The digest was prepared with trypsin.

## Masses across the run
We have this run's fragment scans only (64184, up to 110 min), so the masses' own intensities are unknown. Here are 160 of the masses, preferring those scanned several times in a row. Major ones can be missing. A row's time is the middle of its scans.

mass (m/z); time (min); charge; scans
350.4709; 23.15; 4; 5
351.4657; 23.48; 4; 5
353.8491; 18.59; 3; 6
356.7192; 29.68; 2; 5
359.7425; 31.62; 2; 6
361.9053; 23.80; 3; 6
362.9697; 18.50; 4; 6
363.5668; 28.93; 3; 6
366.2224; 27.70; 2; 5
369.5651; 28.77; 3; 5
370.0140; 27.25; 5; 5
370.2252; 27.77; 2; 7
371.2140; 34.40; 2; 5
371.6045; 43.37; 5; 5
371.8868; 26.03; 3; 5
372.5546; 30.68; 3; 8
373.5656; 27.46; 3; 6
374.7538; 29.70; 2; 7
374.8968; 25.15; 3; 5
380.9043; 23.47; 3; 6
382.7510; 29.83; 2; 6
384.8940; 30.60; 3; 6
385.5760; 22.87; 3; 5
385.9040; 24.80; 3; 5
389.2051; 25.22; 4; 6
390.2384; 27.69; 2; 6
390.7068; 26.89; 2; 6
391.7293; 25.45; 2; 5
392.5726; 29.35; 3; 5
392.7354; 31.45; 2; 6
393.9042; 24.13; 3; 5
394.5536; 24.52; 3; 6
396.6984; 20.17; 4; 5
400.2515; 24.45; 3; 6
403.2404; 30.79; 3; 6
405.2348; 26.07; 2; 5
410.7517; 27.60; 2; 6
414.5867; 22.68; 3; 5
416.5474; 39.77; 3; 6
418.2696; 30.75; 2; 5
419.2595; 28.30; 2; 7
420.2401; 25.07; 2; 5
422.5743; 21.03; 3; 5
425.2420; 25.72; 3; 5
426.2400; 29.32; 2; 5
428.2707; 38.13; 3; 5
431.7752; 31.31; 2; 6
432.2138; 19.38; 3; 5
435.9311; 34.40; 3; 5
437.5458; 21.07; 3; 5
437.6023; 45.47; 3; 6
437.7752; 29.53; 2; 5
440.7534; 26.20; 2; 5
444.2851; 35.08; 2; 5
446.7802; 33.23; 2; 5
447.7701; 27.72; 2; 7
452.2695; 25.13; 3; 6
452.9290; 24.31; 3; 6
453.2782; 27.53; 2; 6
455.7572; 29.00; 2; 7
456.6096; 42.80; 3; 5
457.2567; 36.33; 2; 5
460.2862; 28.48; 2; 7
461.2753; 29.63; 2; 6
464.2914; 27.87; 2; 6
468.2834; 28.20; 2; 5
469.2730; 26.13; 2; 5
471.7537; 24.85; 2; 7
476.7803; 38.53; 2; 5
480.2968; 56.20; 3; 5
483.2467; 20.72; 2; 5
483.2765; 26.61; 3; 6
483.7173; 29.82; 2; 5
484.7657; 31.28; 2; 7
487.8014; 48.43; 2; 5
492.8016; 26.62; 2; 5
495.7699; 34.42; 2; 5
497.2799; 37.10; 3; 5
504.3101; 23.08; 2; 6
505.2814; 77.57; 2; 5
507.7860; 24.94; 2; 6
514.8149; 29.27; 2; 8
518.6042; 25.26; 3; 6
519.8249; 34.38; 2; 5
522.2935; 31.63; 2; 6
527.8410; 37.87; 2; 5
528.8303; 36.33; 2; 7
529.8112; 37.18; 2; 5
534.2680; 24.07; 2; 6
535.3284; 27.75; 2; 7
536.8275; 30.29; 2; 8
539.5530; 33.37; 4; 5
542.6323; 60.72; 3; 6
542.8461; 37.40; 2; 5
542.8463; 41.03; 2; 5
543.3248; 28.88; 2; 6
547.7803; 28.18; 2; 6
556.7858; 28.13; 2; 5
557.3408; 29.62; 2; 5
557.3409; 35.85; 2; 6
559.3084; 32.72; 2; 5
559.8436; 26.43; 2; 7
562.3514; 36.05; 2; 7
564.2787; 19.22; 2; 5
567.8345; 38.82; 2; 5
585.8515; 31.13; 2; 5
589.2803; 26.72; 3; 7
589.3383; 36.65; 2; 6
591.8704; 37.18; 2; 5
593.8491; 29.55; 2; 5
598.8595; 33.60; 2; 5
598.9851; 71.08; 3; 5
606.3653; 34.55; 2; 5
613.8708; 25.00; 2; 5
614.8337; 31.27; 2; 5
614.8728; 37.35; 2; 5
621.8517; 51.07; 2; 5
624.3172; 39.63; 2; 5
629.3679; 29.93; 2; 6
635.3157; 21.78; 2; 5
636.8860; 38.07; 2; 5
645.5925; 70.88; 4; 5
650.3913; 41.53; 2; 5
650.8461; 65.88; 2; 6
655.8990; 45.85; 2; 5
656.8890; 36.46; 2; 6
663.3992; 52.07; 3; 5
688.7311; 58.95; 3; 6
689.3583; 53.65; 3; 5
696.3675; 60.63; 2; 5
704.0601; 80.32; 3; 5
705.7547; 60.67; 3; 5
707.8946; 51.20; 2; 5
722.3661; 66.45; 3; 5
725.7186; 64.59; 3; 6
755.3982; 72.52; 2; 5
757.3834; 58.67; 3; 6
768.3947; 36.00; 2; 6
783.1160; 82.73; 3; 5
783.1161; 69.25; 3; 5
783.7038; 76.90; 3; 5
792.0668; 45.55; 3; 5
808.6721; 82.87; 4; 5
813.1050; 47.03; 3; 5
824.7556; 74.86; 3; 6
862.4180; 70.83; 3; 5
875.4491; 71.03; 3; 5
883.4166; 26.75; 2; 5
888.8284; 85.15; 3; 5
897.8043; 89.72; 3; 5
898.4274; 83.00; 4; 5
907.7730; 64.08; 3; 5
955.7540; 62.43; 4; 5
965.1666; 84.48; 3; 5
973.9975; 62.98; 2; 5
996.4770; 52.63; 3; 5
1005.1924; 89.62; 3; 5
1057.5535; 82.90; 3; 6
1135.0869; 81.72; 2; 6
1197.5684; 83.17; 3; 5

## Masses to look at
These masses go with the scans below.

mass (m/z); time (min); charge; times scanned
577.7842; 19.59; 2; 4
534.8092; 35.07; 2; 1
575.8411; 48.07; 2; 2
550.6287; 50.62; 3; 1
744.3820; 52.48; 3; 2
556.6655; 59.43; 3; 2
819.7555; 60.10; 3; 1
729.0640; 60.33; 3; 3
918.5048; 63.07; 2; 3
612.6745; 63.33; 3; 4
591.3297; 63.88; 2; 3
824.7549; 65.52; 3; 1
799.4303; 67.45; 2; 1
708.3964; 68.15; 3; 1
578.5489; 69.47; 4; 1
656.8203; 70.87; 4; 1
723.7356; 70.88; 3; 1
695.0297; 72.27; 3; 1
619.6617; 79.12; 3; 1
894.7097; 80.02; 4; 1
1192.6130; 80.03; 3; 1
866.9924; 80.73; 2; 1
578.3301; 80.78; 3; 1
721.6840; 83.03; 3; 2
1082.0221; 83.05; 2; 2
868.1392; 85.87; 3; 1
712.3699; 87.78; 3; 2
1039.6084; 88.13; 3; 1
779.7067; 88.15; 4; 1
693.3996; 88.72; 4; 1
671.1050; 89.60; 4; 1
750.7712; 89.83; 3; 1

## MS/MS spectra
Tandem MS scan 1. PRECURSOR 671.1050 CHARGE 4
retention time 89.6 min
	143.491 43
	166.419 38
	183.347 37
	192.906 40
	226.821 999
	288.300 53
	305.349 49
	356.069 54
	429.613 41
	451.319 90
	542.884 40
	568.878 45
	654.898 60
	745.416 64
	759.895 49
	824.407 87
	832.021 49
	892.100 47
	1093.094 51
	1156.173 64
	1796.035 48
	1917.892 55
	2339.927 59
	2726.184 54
Assignment: no peptide assigned

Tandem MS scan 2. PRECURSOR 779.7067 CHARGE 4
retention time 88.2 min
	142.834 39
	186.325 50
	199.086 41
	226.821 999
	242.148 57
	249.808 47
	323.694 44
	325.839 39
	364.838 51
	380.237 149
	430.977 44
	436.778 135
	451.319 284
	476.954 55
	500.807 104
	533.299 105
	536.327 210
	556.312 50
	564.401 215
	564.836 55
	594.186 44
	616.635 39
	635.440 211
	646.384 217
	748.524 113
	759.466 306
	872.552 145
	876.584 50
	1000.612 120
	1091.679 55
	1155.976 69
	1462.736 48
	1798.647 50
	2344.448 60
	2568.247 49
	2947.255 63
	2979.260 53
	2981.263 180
Assignment: [TMTpro]-NNILLQAGVSVLGQANQSQQLALK[TMTpro]
Posterior probability: 90%
Labelled peaks:
y1 451.319
b2 533.299
y2 564.401
y3 635.440
b3 646.384
y4 748.524
b4 759.466
b5 872.552
y5 876.584
b6 1000.612
y7 1091.679

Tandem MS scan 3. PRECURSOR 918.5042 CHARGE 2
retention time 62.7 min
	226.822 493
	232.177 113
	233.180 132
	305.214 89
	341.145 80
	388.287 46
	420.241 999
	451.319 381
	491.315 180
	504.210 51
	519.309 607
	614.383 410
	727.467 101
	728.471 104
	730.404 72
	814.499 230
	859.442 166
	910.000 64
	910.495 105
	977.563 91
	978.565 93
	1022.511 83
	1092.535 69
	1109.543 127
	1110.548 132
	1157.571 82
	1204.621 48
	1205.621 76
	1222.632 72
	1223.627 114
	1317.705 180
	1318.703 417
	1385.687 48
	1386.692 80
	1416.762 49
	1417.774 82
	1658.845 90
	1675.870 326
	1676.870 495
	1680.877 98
Assignment: [TMTpro]-DVPNEYSIYK[TMTpro]
Posterior probability: 99%
Labelled peaks:
intact tag 305.214
int(PNE) 341.145
b1 420.241
y1 451.319
a2 491.315
int(PNEY) 504.210
b2 519.309
y2 614.383
y3 727.467
b4 730.404
y4 814.499
b5 859.442
precursor-NH3^2 910.000
precursor-NH3^2 iso1 910.495
y5 977.563
y5 iso1 978.565
b6 1022.511
b7 1109.543
b7 iso1 1110.548
b8-H2O 1204.621
b8 1222.632
y8 1317.705
b9 1385.687
b9 iso1 1386.692
y9 1416.762
y9 iso1 1417.774

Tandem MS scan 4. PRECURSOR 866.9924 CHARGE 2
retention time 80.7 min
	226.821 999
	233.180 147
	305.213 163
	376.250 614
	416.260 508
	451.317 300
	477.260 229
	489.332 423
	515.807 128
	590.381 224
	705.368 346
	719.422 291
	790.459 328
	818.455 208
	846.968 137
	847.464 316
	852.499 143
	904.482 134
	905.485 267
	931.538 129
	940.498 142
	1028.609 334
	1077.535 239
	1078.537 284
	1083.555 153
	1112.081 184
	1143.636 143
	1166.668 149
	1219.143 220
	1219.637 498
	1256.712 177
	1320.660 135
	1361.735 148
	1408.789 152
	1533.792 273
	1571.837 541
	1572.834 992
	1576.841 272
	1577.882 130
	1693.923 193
Assignment: [TMTpro]-GDLDILVATDVAAR
Posterior probability: 90%
Labelled peaks:
intact tag 305.213
y4 416.260
b2 477.260
b4 705.368
a5 790.459
b5 818.455
b6 931.538
y10 1028.609
y11 1143.636
y12 1256.712

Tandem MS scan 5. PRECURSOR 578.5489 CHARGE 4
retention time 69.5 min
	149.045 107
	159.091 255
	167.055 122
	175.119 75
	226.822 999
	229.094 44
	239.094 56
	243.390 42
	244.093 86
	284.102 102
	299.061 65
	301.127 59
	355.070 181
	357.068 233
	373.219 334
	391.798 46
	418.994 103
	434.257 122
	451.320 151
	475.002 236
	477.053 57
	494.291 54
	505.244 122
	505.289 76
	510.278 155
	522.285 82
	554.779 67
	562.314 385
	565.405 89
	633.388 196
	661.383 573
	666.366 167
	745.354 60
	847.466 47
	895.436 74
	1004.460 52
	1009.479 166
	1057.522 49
Assignment: [TMTpro]-EAGVWNELVNNDGVHPTR
Posterior probability: 99%
Labelled peaks:
Imm-W 159.091
y1 175.119
int(NN) 229.094
int(NE) 244.093
int(WN) 301.127
y3 373.219
b1 434.257
y9^2 505.244
b2 505.289
y4 510.278
y10^2 554.779
b3 562.314
a4 633.388
b4 661.383
y6 666.366
b5 847.466
y8 895.436
y9 1009.479

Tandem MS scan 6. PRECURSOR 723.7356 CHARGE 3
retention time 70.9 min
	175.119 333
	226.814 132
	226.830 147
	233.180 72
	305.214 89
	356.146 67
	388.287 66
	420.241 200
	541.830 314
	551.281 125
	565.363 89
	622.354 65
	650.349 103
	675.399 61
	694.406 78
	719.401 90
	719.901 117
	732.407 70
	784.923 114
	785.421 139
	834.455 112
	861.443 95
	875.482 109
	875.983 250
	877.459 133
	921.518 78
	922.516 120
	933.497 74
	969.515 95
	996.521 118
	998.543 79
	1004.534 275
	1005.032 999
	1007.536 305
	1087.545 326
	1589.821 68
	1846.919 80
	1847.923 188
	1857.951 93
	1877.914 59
Assignment: [TMTpro]-DMVK[TMTpro]PEEMVVLDR
Posterior probability: 99%
Labelled peaks:
y1 175.119
intact tag 305.214
int(PEE) 356.146
b1 420.241
b4^2 541.830
b2 551.281
a3 622.354
b3 650.349
b7^2 719.401
b7^2 iso1 719.901
y6 732.407
b8^2 784.923
b8^2 iso1 785.421
b9^2 834.455
y7 861.443
y12^2 875.482
y9 1087.545

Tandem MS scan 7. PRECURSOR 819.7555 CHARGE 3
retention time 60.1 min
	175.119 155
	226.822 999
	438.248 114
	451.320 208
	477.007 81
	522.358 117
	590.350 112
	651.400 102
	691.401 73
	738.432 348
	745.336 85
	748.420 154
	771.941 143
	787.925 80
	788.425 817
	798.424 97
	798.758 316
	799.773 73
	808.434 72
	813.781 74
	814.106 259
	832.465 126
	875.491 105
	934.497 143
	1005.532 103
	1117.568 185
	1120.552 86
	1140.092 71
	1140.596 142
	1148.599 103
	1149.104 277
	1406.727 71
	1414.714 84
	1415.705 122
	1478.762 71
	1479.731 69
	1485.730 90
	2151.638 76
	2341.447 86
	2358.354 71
Assignment: [TMTpro]-EGVTGWADTTM[Oxidation]LHSEAK[TMTpro]
Posterior probability: 99%
Labelled peaks:
y5^2 438.248
y1 451.320
y2 522.358
b3 590.350
y3 651.400
b4 691.401
y4 738.432
b5 748.420
precursor-CH4SO^3 798.424
y5 875.491
b6 934.497
b7 1005.532
b8 1120.552

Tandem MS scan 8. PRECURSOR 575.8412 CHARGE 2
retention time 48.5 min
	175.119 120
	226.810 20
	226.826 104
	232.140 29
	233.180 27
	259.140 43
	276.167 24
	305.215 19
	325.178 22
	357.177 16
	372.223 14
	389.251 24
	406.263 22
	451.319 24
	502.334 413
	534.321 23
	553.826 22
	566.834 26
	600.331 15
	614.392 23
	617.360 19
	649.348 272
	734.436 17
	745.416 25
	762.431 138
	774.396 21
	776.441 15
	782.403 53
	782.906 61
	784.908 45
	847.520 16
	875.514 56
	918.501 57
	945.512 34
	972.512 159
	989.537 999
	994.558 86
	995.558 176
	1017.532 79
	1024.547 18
Assignment: [TMTpro]-TQDLLTR
Posterior probability: 99%
Labelled peaks:
y1 175.119
y2-NH3 259.140
y2 276.167
intact tag 305.215
int(QDL) 357.177
y3-NH3 372.223
y3 389.251
b1 406.263
y4 502.334
b2 534.321
precursor-H2O^2 566.834
y5-NH3 600.331
y5 617.360
b3 649.348
a4 734.436
y6 745.416
b4 762.431
a5 847.520
b5 875.514

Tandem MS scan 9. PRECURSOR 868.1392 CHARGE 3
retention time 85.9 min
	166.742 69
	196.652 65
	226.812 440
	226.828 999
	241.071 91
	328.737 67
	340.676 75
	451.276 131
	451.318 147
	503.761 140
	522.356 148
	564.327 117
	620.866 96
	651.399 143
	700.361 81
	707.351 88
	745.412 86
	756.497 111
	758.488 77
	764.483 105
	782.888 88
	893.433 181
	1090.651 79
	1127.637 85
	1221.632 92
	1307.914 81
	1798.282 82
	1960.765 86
Assignment: [TMTpro]-EGDTWLAVADLPEHLQ[Deamidated]AK[TMTpro]
Posterior probability: 99%
Labelled peaks:
y5^2 451.276
y1 451.318
y2 522.356
y7^2 564.327
y8^2 620.866
y3 651.399
b4 707.351
y4 764.483
b5 893.433
y7 1127.637

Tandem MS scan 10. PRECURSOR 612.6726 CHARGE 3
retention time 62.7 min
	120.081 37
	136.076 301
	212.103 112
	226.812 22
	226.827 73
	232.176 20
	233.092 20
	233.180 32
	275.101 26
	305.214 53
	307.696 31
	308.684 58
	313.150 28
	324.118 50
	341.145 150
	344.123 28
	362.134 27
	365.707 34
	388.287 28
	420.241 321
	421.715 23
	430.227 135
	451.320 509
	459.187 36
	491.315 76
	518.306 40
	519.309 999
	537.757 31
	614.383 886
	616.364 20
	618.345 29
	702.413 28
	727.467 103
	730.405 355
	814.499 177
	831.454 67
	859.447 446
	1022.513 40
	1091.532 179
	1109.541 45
Same neutral mass as scan 3, in a different charge state and at about the same time. The peaks in common include scan 3's b4, b5, b6, b7, y1, y2, y3 and y4.
Assignment: [TMTpro]-DVPNEYSIYK[TMTpro]
Posterior probability: 99%
Labelled peaks:
Imm-Y 136.076
int(PN) 212.103
intact tag 305.214
y2^2 307.696
int(PNE) 341.145
b1 420.241
y1 451.320
a2 491.315
b2 519.309
y2 614.383
b3 616.364
a4 702.413
y3 727.467
b4 730.405
y4 814.499
a5 831.454
b5 859.447
b6 1022.513
b7-H2O 1091.532
b7 1109.541

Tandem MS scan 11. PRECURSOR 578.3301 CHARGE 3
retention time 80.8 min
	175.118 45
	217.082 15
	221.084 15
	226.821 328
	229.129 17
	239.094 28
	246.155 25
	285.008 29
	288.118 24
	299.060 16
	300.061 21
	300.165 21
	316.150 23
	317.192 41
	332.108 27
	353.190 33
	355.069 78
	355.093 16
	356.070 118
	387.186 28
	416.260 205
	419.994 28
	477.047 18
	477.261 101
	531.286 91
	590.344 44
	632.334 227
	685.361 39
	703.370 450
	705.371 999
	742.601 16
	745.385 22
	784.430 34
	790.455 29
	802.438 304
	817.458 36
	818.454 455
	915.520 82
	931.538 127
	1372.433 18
The same neutral mass as scan 4, at another charge and at about the same time. The peaks in common include that scan's b2, b4, b5, b6 and y4.
Assignment: [TMTpro]-GDLDILVATDVAAR
Posterior probability: 99%
Labelled peaks:
y1 175.118
int(TD) 217.082
y2-NH3 229.129
y2 246.155
int(ATD) 288.118
y3-NH3 300.165
int(TDV) 316.150
y3 317.192
int(VATD) 387.186
y4 416.260
b2 477.261
y5 531.286
b3 590.344
y6 632.334
y7-H2O 685.361
y7 703.370
b4 705.371
y8-H2O 784.430
a5 790.455
y8 802.438
b5 818.454
y9 915.520
b6 931.538

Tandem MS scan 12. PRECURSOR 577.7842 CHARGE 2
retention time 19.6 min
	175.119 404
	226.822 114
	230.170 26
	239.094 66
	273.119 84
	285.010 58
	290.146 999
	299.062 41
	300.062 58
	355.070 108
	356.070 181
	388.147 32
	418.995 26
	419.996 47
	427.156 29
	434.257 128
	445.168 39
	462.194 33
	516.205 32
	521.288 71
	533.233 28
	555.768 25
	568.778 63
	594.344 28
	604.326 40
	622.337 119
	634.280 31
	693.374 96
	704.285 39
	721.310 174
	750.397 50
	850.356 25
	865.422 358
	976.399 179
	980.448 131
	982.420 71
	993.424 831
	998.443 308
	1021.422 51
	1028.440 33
Assignment: [TMTpro]-ESTAGDDR
Posterior probability: 99%
Labelled peaks:
y1 175.119
y2-NH3 273.119
y2 290.146
y3-NH3 388.147
b1 434.257
y4-NH3 445.168
y4 462.194
y5-NH3 516.205
b2 521.288
y5 533.233
precursor-H2O^2 568.778
a3 594.344
b3-H2O 604.326
b3 622.337
y6 634.280
b4 693.374
y7-NH3 704.285
y7 721.310
b5 750.397
b6 865.422
b7 980.448

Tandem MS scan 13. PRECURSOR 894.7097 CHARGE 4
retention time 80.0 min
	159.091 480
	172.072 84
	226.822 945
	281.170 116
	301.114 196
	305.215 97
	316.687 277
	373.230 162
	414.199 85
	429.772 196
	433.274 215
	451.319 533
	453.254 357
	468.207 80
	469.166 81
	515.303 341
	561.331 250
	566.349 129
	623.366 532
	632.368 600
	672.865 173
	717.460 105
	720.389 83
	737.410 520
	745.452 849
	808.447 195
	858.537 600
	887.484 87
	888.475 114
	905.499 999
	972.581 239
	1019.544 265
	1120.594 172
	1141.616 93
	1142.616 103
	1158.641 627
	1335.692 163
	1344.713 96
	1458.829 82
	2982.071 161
Assignment: [TMTpro]-QQALINGEWLDANNGEAIDVTNPANGDK[TMTpro]
Posterior probability: 99%
Labelled peaks:
Imm-W 159.091
int(NG) 172.072
int(NGE) 301.114
intact tag 305.215
int(INGE) 414.199
b1 433.274
y1 451.319
y6^2 453.254
b2 561.331
y2 566.349
y3 623.366
b3 632.368
a4 717.460
y4-NH3 720.389
y4 737.410
b4 745.452
y5 808.447
b5 858.537
y6-H2O 887.484
y6-NH3 888.475
y6 905.499
b6 972.581
y7 1019.544
y8 1120.594
b8-NH3 1141.616
b8-NH3 iso1 1142.616
b8 1158.641
b9 1344.713

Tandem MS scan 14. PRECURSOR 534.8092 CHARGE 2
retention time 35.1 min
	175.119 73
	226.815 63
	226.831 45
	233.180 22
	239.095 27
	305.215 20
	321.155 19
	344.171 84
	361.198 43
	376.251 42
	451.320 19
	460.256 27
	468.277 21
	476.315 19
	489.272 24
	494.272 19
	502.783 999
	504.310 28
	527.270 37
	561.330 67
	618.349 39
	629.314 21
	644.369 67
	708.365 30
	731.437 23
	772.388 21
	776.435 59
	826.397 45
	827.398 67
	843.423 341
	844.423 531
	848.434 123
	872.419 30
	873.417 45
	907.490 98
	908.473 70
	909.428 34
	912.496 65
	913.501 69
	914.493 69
Assignment: [TMTpro]-GQAGIYR
Posterior probability: 65%
Labelled peaks:
y1 175.119
intact tag 305.215
y2-NH3 321.155
b3 561.330
b4 618.349
b5 731.437

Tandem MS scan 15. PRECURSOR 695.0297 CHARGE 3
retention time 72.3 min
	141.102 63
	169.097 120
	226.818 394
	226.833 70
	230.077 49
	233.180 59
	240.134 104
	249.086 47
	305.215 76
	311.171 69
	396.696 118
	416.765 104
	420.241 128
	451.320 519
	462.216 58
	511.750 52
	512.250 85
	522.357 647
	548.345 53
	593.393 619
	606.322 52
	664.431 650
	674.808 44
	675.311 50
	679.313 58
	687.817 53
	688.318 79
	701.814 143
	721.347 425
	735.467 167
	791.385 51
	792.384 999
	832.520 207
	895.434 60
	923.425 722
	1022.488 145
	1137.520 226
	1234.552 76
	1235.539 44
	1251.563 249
Assignment: [TMTpro]-DWDAMVDNPAAAAK[TMTpro]
Posterior probability: 99%
Labelled peaks:
int(PA-CO) 141.102
int(PA) 169.097
int(DN) 230.077
int(PAA) 240.134
intact tag 305.215
int(PAAA) 311.171
y6^2 416.765
b1 420.241
y1 451.320
y2 522.357
y3 593.393
b2 606.322
y4 664.431
b3 721.347
y5 735.467
b4 792.384
y6 832.520
a5 895.434
b5 923.425
b6 1022.488
b7 1137.520
b8 1251.563

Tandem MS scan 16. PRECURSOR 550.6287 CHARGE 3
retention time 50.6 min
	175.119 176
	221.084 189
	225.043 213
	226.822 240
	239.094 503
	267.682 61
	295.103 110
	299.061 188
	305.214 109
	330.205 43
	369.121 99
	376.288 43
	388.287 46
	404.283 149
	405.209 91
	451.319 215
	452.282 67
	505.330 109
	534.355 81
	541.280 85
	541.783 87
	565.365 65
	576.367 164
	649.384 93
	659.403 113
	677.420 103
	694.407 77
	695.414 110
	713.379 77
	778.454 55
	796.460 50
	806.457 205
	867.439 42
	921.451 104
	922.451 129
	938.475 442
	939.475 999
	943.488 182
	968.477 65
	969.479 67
Assignment: [TMTpro]-VTATEMDM[Oxidation]K[TMTpro]
Posterior probability: 90%
Runners-up: [TMTpro]-VTATEM[Oxidation]DMK[TMTpro] [5%]
These differ only in where the modification sits.
Labelled peaks (first sequence):
intact tag 305.214
a1 376.288
b1 404.283
y1 451.319
b2 505.330
y2-CH4SO 534.355
b3 576.367
y3-CH4SO 649.384
b4-H2O 659.403
b4 677.420
y3 713.379
b5 806.457

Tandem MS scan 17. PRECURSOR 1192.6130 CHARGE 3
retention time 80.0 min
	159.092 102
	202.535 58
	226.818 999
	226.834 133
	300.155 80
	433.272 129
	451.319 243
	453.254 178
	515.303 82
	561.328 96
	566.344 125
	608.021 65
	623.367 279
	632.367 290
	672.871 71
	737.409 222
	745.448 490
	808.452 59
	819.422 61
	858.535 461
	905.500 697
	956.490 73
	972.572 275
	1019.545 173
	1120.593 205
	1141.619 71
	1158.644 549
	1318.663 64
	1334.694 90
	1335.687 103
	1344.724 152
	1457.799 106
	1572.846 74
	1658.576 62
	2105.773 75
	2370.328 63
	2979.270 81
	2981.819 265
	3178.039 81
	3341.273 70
The same neutral mass as scan 13, in a different charge state and at about the same time. Shared peaks include scan 13's y2, y3, y4, y5, y6, y6^2, y7 and y8.
Assignment: [TMTpro]-QQALINGEWLDANNGEAIDVTNPANGDK[TMTpro]
Posterior probability: 99%
Labelled peaks:
Imm-W 159.092
int(LDA) 300.155
b1 433.272
y1 451.319
y6^2 453.254
b2 561.328
y2 566.344
y3 623.367
b3 632.367
y4 737.409
b4 745.448
y5 808.452
b5 858.535
y6 905.500
b6 972.572
y7 1019.545
y8 1120.593
b8-NH3 1141.619
b8 1158.644
y10 1334.694
y10 iso1 1335.687
b9 1344.724
b10 1457.799
b11 1572.846

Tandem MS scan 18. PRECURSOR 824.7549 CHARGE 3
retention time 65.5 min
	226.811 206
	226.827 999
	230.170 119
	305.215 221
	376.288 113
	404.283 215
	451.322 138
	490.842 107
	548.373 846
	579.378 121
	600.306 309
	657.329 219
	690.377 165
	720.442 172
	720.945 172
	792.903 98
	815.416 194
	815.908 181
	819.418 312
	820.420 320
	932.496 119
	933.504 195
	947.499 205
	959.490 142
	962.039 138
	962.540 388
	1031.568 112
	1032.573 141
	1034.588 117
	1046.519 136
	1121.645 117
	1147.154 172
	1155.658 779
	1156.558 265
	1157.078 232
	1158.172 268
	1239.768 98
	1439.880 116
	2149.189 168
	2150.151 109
Assignment: [TMTpro]-YRLEMSDNLSAAESQALNR
Posterior probability: 90%
Labelled peaks:
intact tag 305.215
b7^2 600.306
b8^2 657.329
b3-NH3 720.442
b11^2 792.903
b12-H2O^2 819.418
y9 959.490
y10 1046.519

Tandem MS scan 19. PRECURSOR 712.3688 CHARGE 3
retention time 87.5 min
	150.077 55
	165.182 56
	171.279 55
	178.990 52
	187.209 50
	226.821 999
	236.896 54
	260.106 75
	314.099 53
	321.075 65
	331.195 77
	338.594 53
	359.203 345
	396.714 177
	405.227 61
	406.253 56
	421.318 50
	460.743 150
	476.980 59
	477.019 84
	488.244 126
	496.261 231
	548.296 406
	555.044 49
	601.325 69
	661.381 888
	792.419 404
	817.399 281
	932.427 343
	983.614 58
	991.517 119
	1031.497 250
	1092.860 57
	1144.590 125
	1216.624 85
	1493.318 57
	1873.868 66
Assignment: [TMTpro]-GADLMQALVDSELQ[Deamidated]PSR
Posterior probability: 99%
Labelled peaks:
int(MQ) 260.106
y3 359.203
y4 488.244
b3 548.296
y5 601.325
b4 661.381
b5 792.419
y7 817.399
y8 932.427
b7 991.517
y9 1031.497
y10 1144.590

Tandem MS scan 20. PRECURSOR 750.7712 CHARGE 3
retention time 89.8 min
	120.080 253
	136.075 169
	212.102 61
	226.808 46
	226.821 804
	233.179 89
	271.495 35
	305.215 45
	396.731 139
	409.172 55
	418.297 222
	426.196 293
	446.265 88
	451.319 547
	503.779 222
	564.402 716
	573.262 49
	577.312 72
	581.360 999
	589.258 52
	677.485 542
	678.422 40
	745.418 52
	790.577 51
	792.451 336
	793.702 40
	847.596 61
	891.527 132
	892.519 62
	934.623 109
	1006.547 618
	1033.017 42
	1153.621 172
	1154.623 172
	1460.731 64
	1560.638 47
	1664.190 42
Assignment: [TMTpro]-LYPNVDFYSGIILK[TMTpro]
Posterior probability: 99%
Labelled peaks:
Imm-F 120.080
Imm-Y 136.075
int(PN) 212.102
intact tag 305.215
b1 418.297
int(PNVD) 426.196
y1 451.319
y2 564.402
int(PNVDF) 573.262
b2 581.360
y3 677.485
b3 678.422
y4 790.577
b4 792.451
y5 847.596
b5 891.527
y6 934.623
b6 1006.547
b7 1153.621
b7 iso1 1154.623
b10 1460.731

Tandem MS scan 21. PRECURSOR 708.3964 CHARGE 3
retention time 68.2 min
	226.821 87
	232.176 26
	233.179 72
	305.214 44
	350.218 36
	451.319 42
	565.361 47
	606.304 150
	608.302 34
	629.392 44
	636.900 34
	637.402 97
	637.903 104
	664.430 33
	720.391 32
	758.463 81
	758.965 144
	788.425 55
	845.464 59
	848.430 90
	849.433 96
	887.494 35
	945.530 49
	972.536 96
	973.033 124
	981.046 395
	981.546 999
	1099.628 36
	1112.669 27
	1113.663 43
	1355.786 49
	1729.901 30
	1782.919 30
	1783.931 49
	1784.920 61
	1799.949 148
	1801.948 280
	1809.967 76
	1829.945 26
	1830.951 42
Assignment: [TMTpro]-GGPILLDEHVVIQGESR
Posterior probability: 90%
Labelled peaks:
intact tag 305.214
b4 629.392
y7 788.425
y8 887.494
b8 1099.628

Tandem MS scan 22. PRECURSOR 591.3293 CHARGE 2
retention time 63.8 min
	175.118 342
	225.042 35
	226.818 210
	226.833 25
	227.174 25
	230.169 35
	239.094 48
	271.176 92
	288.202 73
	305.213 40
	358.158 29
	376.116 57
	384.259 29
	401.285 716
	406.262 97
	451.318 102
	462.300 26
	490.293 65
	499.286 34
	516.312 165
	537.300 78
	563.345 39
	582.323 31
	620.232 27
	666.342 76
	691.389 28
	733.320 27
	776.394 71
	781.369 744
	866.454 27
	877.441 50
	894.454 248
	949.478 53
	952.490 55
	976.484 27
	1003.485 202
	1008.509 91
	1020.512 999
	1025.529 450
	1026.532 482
Assignment: [TMTpro]-TMEDILR
Posterior probability: 85%
Runners-up: [TMTpro]-TMEDLLR [10%]
The I/L forms fit the peaks equally well.
Labelled peaks (first sequence):
y1 175.118
int(IL) 227.174
y2-NH3 271.176
y2 288.202
intact tag 305.213
int(EDI) 358.158
int(MED) 376.116
y3-NH3 384.259
y3 401.285
b1 406.262
y4-NH3 499.286
y4 516.312
b2 537.300
precursor-H2O^2 582.323
b3 666.342
y6 776.394
b4 781.369
a5 866.454
b5 894.454

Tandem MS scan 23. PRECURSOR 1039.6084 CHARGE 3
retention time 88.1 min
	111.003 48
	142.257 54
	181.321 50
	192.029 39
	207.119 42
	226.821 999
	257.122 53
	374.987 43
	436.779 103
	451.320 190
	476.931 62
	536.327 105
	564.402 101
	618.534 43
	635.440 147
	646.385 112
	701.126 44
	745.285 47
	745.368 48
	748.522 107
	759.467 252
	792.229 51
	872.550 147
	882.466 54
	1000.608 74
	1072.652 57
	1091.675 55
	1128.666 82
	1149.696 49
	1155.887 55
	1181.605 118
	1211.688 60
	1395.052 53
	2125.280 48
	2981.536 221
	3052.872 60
Assignment: [TMTpro]-NNILLQAGVSVLGQANQSQQLALK[TMTpro] as its M+1 isotope
Posterior probability: 90%
Labelled peaks:
int(QAG) 257.122
y1 451.320
y2 564.402
y3 635.440
b3 646.385
y4 748.522
b4 759.467
b5 872.550
b6 1000.608
y7 1091.675
b8 1128.666

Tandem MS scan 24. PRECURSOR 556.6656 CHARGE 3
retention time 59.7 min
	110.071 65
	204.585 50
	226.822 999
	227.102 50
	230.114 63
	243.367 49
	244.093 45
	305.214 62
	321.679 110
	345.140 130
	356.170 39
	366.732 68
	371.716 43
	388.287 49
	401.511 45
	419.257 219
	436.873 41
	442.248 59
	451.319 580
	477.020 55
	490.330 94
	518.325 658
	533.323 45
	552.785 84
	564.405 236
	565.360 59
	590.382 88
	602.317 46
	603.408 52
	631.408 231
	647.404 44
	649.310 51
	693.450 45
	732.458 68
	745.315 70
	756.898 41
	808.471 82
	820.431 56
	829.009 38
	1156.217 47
Assignment: [TMTpro]-NVITQDELK[TMTpro]
Posterior probability: 99%
Labelled peaks:
int(TQ) 230.114
int(QD) 244.093
intact tag 305.214
int(TQD) 345.140
b1 419.257
y1 451.319
a2 490.330
b2 518.325
y2 564.405
a3 603.408
b3 631.408
y3 693.450
b4 732.458
y4 808.471

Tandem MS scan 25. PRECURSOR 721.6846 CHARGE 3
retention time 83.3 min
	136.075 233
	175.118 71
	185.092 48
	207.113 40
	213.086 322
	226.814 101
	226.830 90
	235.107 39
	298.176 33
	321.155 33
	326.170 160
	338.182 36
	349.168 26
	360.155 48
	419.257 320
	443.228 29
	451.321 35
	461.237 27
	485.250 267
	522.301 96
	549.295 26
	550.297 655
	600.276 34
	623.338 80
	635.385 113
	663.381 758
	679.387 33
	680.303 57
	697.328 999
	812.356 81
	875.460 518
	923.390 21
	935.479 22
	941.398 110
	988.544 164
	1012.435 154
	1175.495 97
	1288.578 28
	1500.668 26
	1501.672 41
Assignment: [TMTpro]-NMLPDLYAEDPDFYR
Posterior probability: 99%
Labelled peaks:
Imm-Y 136.075
y1 175.118
int(PD-CO) 185.092
int(YA-CO) 207.113
int(PD) 213.086
int(YA) 235.107
y2-NH3 321.155
int(LPD) 326.170
y2 338.182
y5^2 349.168
int(PDF) 360.155
b1 419.257
y3 485.250
a2 522.301
b2 550.297
y4 600.276
a3 635.385
b3 663.381
y5-NH3 680.303
y5 697.328
y6 812.356
b5 875.460
y7-H2O 923.390
y7 941.398
b6 988.544
y8 1012.435
y9 1175.495
y10 1288.578
y12 1500.668
y12 iso1 1501.672

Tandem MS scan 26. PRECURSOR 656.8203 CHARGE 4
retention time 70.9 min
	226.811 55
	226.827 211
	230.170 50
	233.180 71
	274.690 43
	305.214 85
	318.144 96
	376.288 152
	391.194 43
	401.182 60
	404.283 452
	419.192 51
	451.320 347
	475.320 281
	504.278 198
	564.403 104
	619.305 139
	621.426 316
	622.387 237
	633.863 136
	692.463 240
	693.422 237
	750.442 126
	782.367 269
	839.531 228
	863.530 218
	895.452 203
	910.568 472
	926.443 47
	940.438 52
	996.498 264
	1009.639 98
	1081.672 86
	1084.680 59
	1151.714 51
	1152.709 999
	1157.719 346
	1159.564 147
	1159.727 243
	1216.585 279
Assignment: no peptide assigned

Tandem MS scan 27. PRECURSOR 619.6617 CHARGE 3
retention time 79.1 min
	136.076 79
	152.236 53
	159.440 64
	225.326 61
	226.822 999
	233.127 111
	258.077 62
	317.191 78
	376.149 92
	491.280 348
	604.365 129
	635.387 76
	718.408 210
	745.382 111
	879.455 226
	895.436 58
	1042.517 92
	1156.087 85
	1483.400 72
Assignment: [TMTpro]-ADLNPYDESIFIR
Posterior probability: 98%
Labelled peaks:
Imm-Y 136.076
int(PYD) 376.149
b2 491.280
b3 604.365
y5 635.387
b4 718.408
y7 879.455
y8 1042.517

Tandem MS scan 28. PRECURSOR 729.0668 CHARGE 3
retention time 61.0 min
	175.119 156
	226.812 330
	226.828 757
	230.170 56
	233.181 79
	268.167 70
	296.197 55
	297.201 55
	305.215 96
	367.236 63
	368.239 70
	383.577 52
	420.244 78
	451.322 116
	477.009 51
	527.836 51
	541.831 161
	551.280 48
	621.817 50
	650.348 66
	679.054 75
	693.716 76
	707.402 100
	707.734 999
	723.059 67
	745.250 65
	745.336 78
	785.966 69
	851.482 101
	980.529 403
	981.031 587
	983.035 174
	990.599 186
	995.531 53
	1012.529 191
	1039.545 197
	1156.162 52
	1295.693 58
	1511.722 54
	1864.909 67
Compared with scan 6, the neutral mass is about 15.99 Da heavier. The peaks in common include that scan's b1, b2, b3, b4^2 and y1.
Assignment: [TMTpro]-DMVK[TMTpro]PEEM[Oxidation]VVLDR
Posterior probability: 90%
Labelled peaks:
y1 175.119
intact tag 305.215
b1 420.244
b4^2 541.831
b2 551.280
b3 650.348
precursor-CH4SO^3 707.734
precursor-H2O^3 723.059
y9-CH4SO 1039.545

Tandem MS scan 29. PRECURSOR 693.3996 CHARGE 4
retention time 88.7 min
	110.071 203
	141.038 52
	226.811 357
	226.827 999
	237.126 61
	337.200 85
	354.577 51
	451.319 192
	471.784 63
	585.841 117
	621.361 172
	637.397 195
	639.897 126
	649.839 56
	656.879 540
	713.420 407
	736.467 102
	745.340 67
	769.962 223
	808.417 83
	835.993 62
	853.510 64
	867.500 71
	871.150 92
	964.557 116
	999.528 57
Assignment: [TMTpro]-RPDIVGLDAAILMHPMVWK[TMTpro]
Posterior probability: 99%
Labelled peaks:
Imm-H 110.071
b3^2 337.200
y1 451.319
b6^2 471.784
b8^2 585.841
b9^2 621.361
y2 637.397
b10^2 656.879
b11^2 713.420
y3 736.467
b12^2 769.962
y4 867.500
y5 964.557

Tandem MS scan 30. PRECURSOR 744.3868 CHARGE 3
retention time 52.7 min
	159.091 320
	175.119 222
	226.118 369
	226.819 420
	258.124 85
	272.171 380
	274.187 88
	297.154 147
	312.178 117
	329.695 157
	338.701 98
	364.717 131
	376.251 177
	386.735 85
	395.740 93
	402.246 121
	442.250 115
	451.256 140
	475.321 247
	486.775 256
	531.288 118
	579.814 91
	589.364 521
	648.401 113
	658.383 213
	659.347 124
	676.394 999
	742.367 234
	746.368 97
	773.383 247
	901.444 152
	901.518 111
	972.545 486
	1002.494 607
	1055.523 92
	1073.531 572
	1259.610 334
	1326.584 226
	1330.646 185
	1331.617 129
Assignment: [TMTpro]-AVNSPQAWATQNQEQVR
Posterior probability: 99%
Labelled peaks:
Imm-W 159.091
y1 175.119
int(PQ) 226.118
int(AW) 258.124
y2 274.187
int(PQA) 297.154
b1 376.251
y3 402.246
b2 475.321
y4 531.288
b3 589.364
a4 648.401
b4-H2O 658.383
y5 659.347
b4 676.394
y6 773.383
y7 901.444
b7 972.545
y8 1002.494
y9-H2O 1055.523
y9 1073.531
y10 1259.610
y11 1330.646

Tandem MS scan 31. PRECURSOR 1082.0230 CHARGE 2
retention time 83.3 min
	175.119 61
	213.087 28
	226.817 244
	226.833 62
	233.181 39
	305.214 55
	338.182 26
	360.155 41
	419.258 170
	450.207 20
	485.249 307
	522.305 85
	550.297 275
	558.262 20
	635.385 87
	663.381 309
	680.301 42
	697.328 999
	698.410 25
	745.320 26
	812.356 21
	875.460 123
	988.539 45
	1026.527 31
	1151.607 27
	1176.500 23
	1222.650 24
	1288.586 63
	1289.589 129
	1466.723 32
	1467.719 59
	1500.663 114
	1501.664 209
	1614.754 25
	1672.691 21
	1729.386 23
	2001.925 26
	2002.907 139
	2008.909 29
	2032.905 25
The same neutral mass as scan 25, at another charge and at about the same time. The peaks in common include that scan's b6, y1, y2, y3, y5, y6, y10 and y12.
Assignment: [TMTpro]-NMLPDLYAEDPDFYR
Posterior probability: 99%
Labelled peaks:
y1 175.119
int(PD) 213.087
intact tag 305.214
y2 338.182
int(PDF) 360.155
b1 419.258
y3 485.249
a2 522.305
b2 550.297
a3 635.385
b3 663.381
y5-NH3 680.301
y5 697.328
y6 812.356
b5 875.460
b6 988.539
b7 1151.607
b8 1222.650
y10 1288.586
b10 1466.723
y12 1500.663

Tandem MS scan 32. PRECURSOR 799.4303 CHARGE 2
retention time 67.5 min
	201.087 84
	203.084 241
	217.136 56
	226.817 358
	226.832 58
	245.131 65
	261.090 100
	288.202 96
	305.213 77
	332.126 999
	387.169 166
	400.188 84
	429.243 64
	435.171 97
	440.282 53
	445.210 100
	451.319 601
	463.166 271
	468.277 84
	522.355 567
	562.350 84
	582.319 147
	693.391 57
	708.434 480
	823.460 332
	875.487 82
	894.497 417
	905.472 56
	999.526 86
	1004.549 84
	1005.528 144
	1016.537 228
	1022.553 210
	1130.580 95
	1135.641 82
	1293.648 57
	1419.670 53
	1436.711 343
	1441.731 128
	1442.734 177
Assignment: [TMTpro]-YNPPEYIELR
Posterior probability: 90%
Labelled peaks:
y2 288.202
intact tag 305.213
a1 440.282
b1 468.277
b2 582.319
y5 693.391
b5 905.472
y8 1016.537
y9 1130.580

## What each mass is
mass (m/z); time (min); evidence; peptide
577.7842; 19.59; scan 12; [TMTpro]-ESTAGDDR
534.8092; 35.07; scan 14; [TMTpro]-GQAGIYR (uncertain)
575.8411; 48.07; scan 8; [TMTpro]-TQDLLTR
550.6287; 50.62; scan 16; [TMTpro]-VTATEMDM[Oxidation]K[TMTpro] (site uncertain)
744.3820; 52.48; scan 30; [TMTpro]-AVNSPQAWATQNQEQVR
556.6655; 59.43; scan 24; [TMTpro]-NVITQDELK[TMTpro]
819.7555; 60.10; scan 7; [TMTpro]-EGVTGWADTTM[Oxidation]LHSEAK[TMTpro]
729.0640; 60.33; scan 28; [TMTpro]-DMVK[TMTpro]PEEM[Oxidation]VVLDR
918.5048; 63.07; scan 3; [TMTpro]-DVPNEYSIYK[TMTpro]
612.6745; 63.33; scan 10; [TMTpro]-DVPNEYSIYK[TMTpro]
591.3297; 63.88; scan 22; [TMTpro]-TMEDILR
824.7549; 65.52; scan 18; [TMTpro]-YRLEMSDNLSAAESQALNR
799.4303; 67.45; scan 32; [TMTpro]-YNPPEYIELR
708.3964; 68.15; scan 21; [TMTpro]-GGPILLDEHVVIQGESR
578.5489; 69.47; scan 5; [TMTpro]-EAGVWNELVNNDGVHPTR
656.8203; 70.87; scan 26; not assigned
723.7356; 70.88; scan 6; [TMTpro]-DMVK[TMTpro]PEEMVVLDR
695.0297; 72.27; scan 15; [TMTpro]-DWDAMVDNPAAAAK[TMTpro]
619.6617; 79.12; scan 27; [TMTpro]-ADLNPYDESIFIR
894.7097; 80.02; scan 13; [TMTpro]-QQALINGEWLDANNGEAIDVTNPANGDK[TMTpro]
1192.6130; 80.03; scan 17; [TMTpro]-QQALINGEWLDANNGEAIDVTNPANGDK[TMTpro]
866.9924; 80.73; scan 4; [TMTpro]-GDLDILVATDVAAR
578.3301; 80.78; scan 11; [TMTpro]-GDLDILVATDVAAR
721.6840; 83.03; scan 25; [TMTpro]-NMLPDLYAEDPDFYR
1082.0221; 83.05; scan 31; [TMTpro]-NMLPDLYAEDPDFYR
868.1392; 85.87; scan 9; [TMTpro]-EGDTWLAVADLPEHLQ[Deamidated]AK[TMTpro]
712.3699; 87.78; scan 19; [TMTpro]-GADLMQALVDSELQ[Deamidated]PSR
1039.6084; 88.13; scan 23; [TMTpro]-NNILLQAGVSVLGQANQSQQLALK[TMTpro] as its M+1 isotope
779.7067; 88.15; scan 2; [TMTpro]-NNILLQAGVSVLGQANQSQQLALK[TMTpro]
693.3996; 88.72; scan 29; [TMTpro]-RPDIVGLDAAILMHPMVWK[TMTpro]
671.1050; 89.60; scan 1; not assigned
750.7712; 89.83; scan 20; [TMTpro]-LYPNVDFYSGIILK[TMTpro]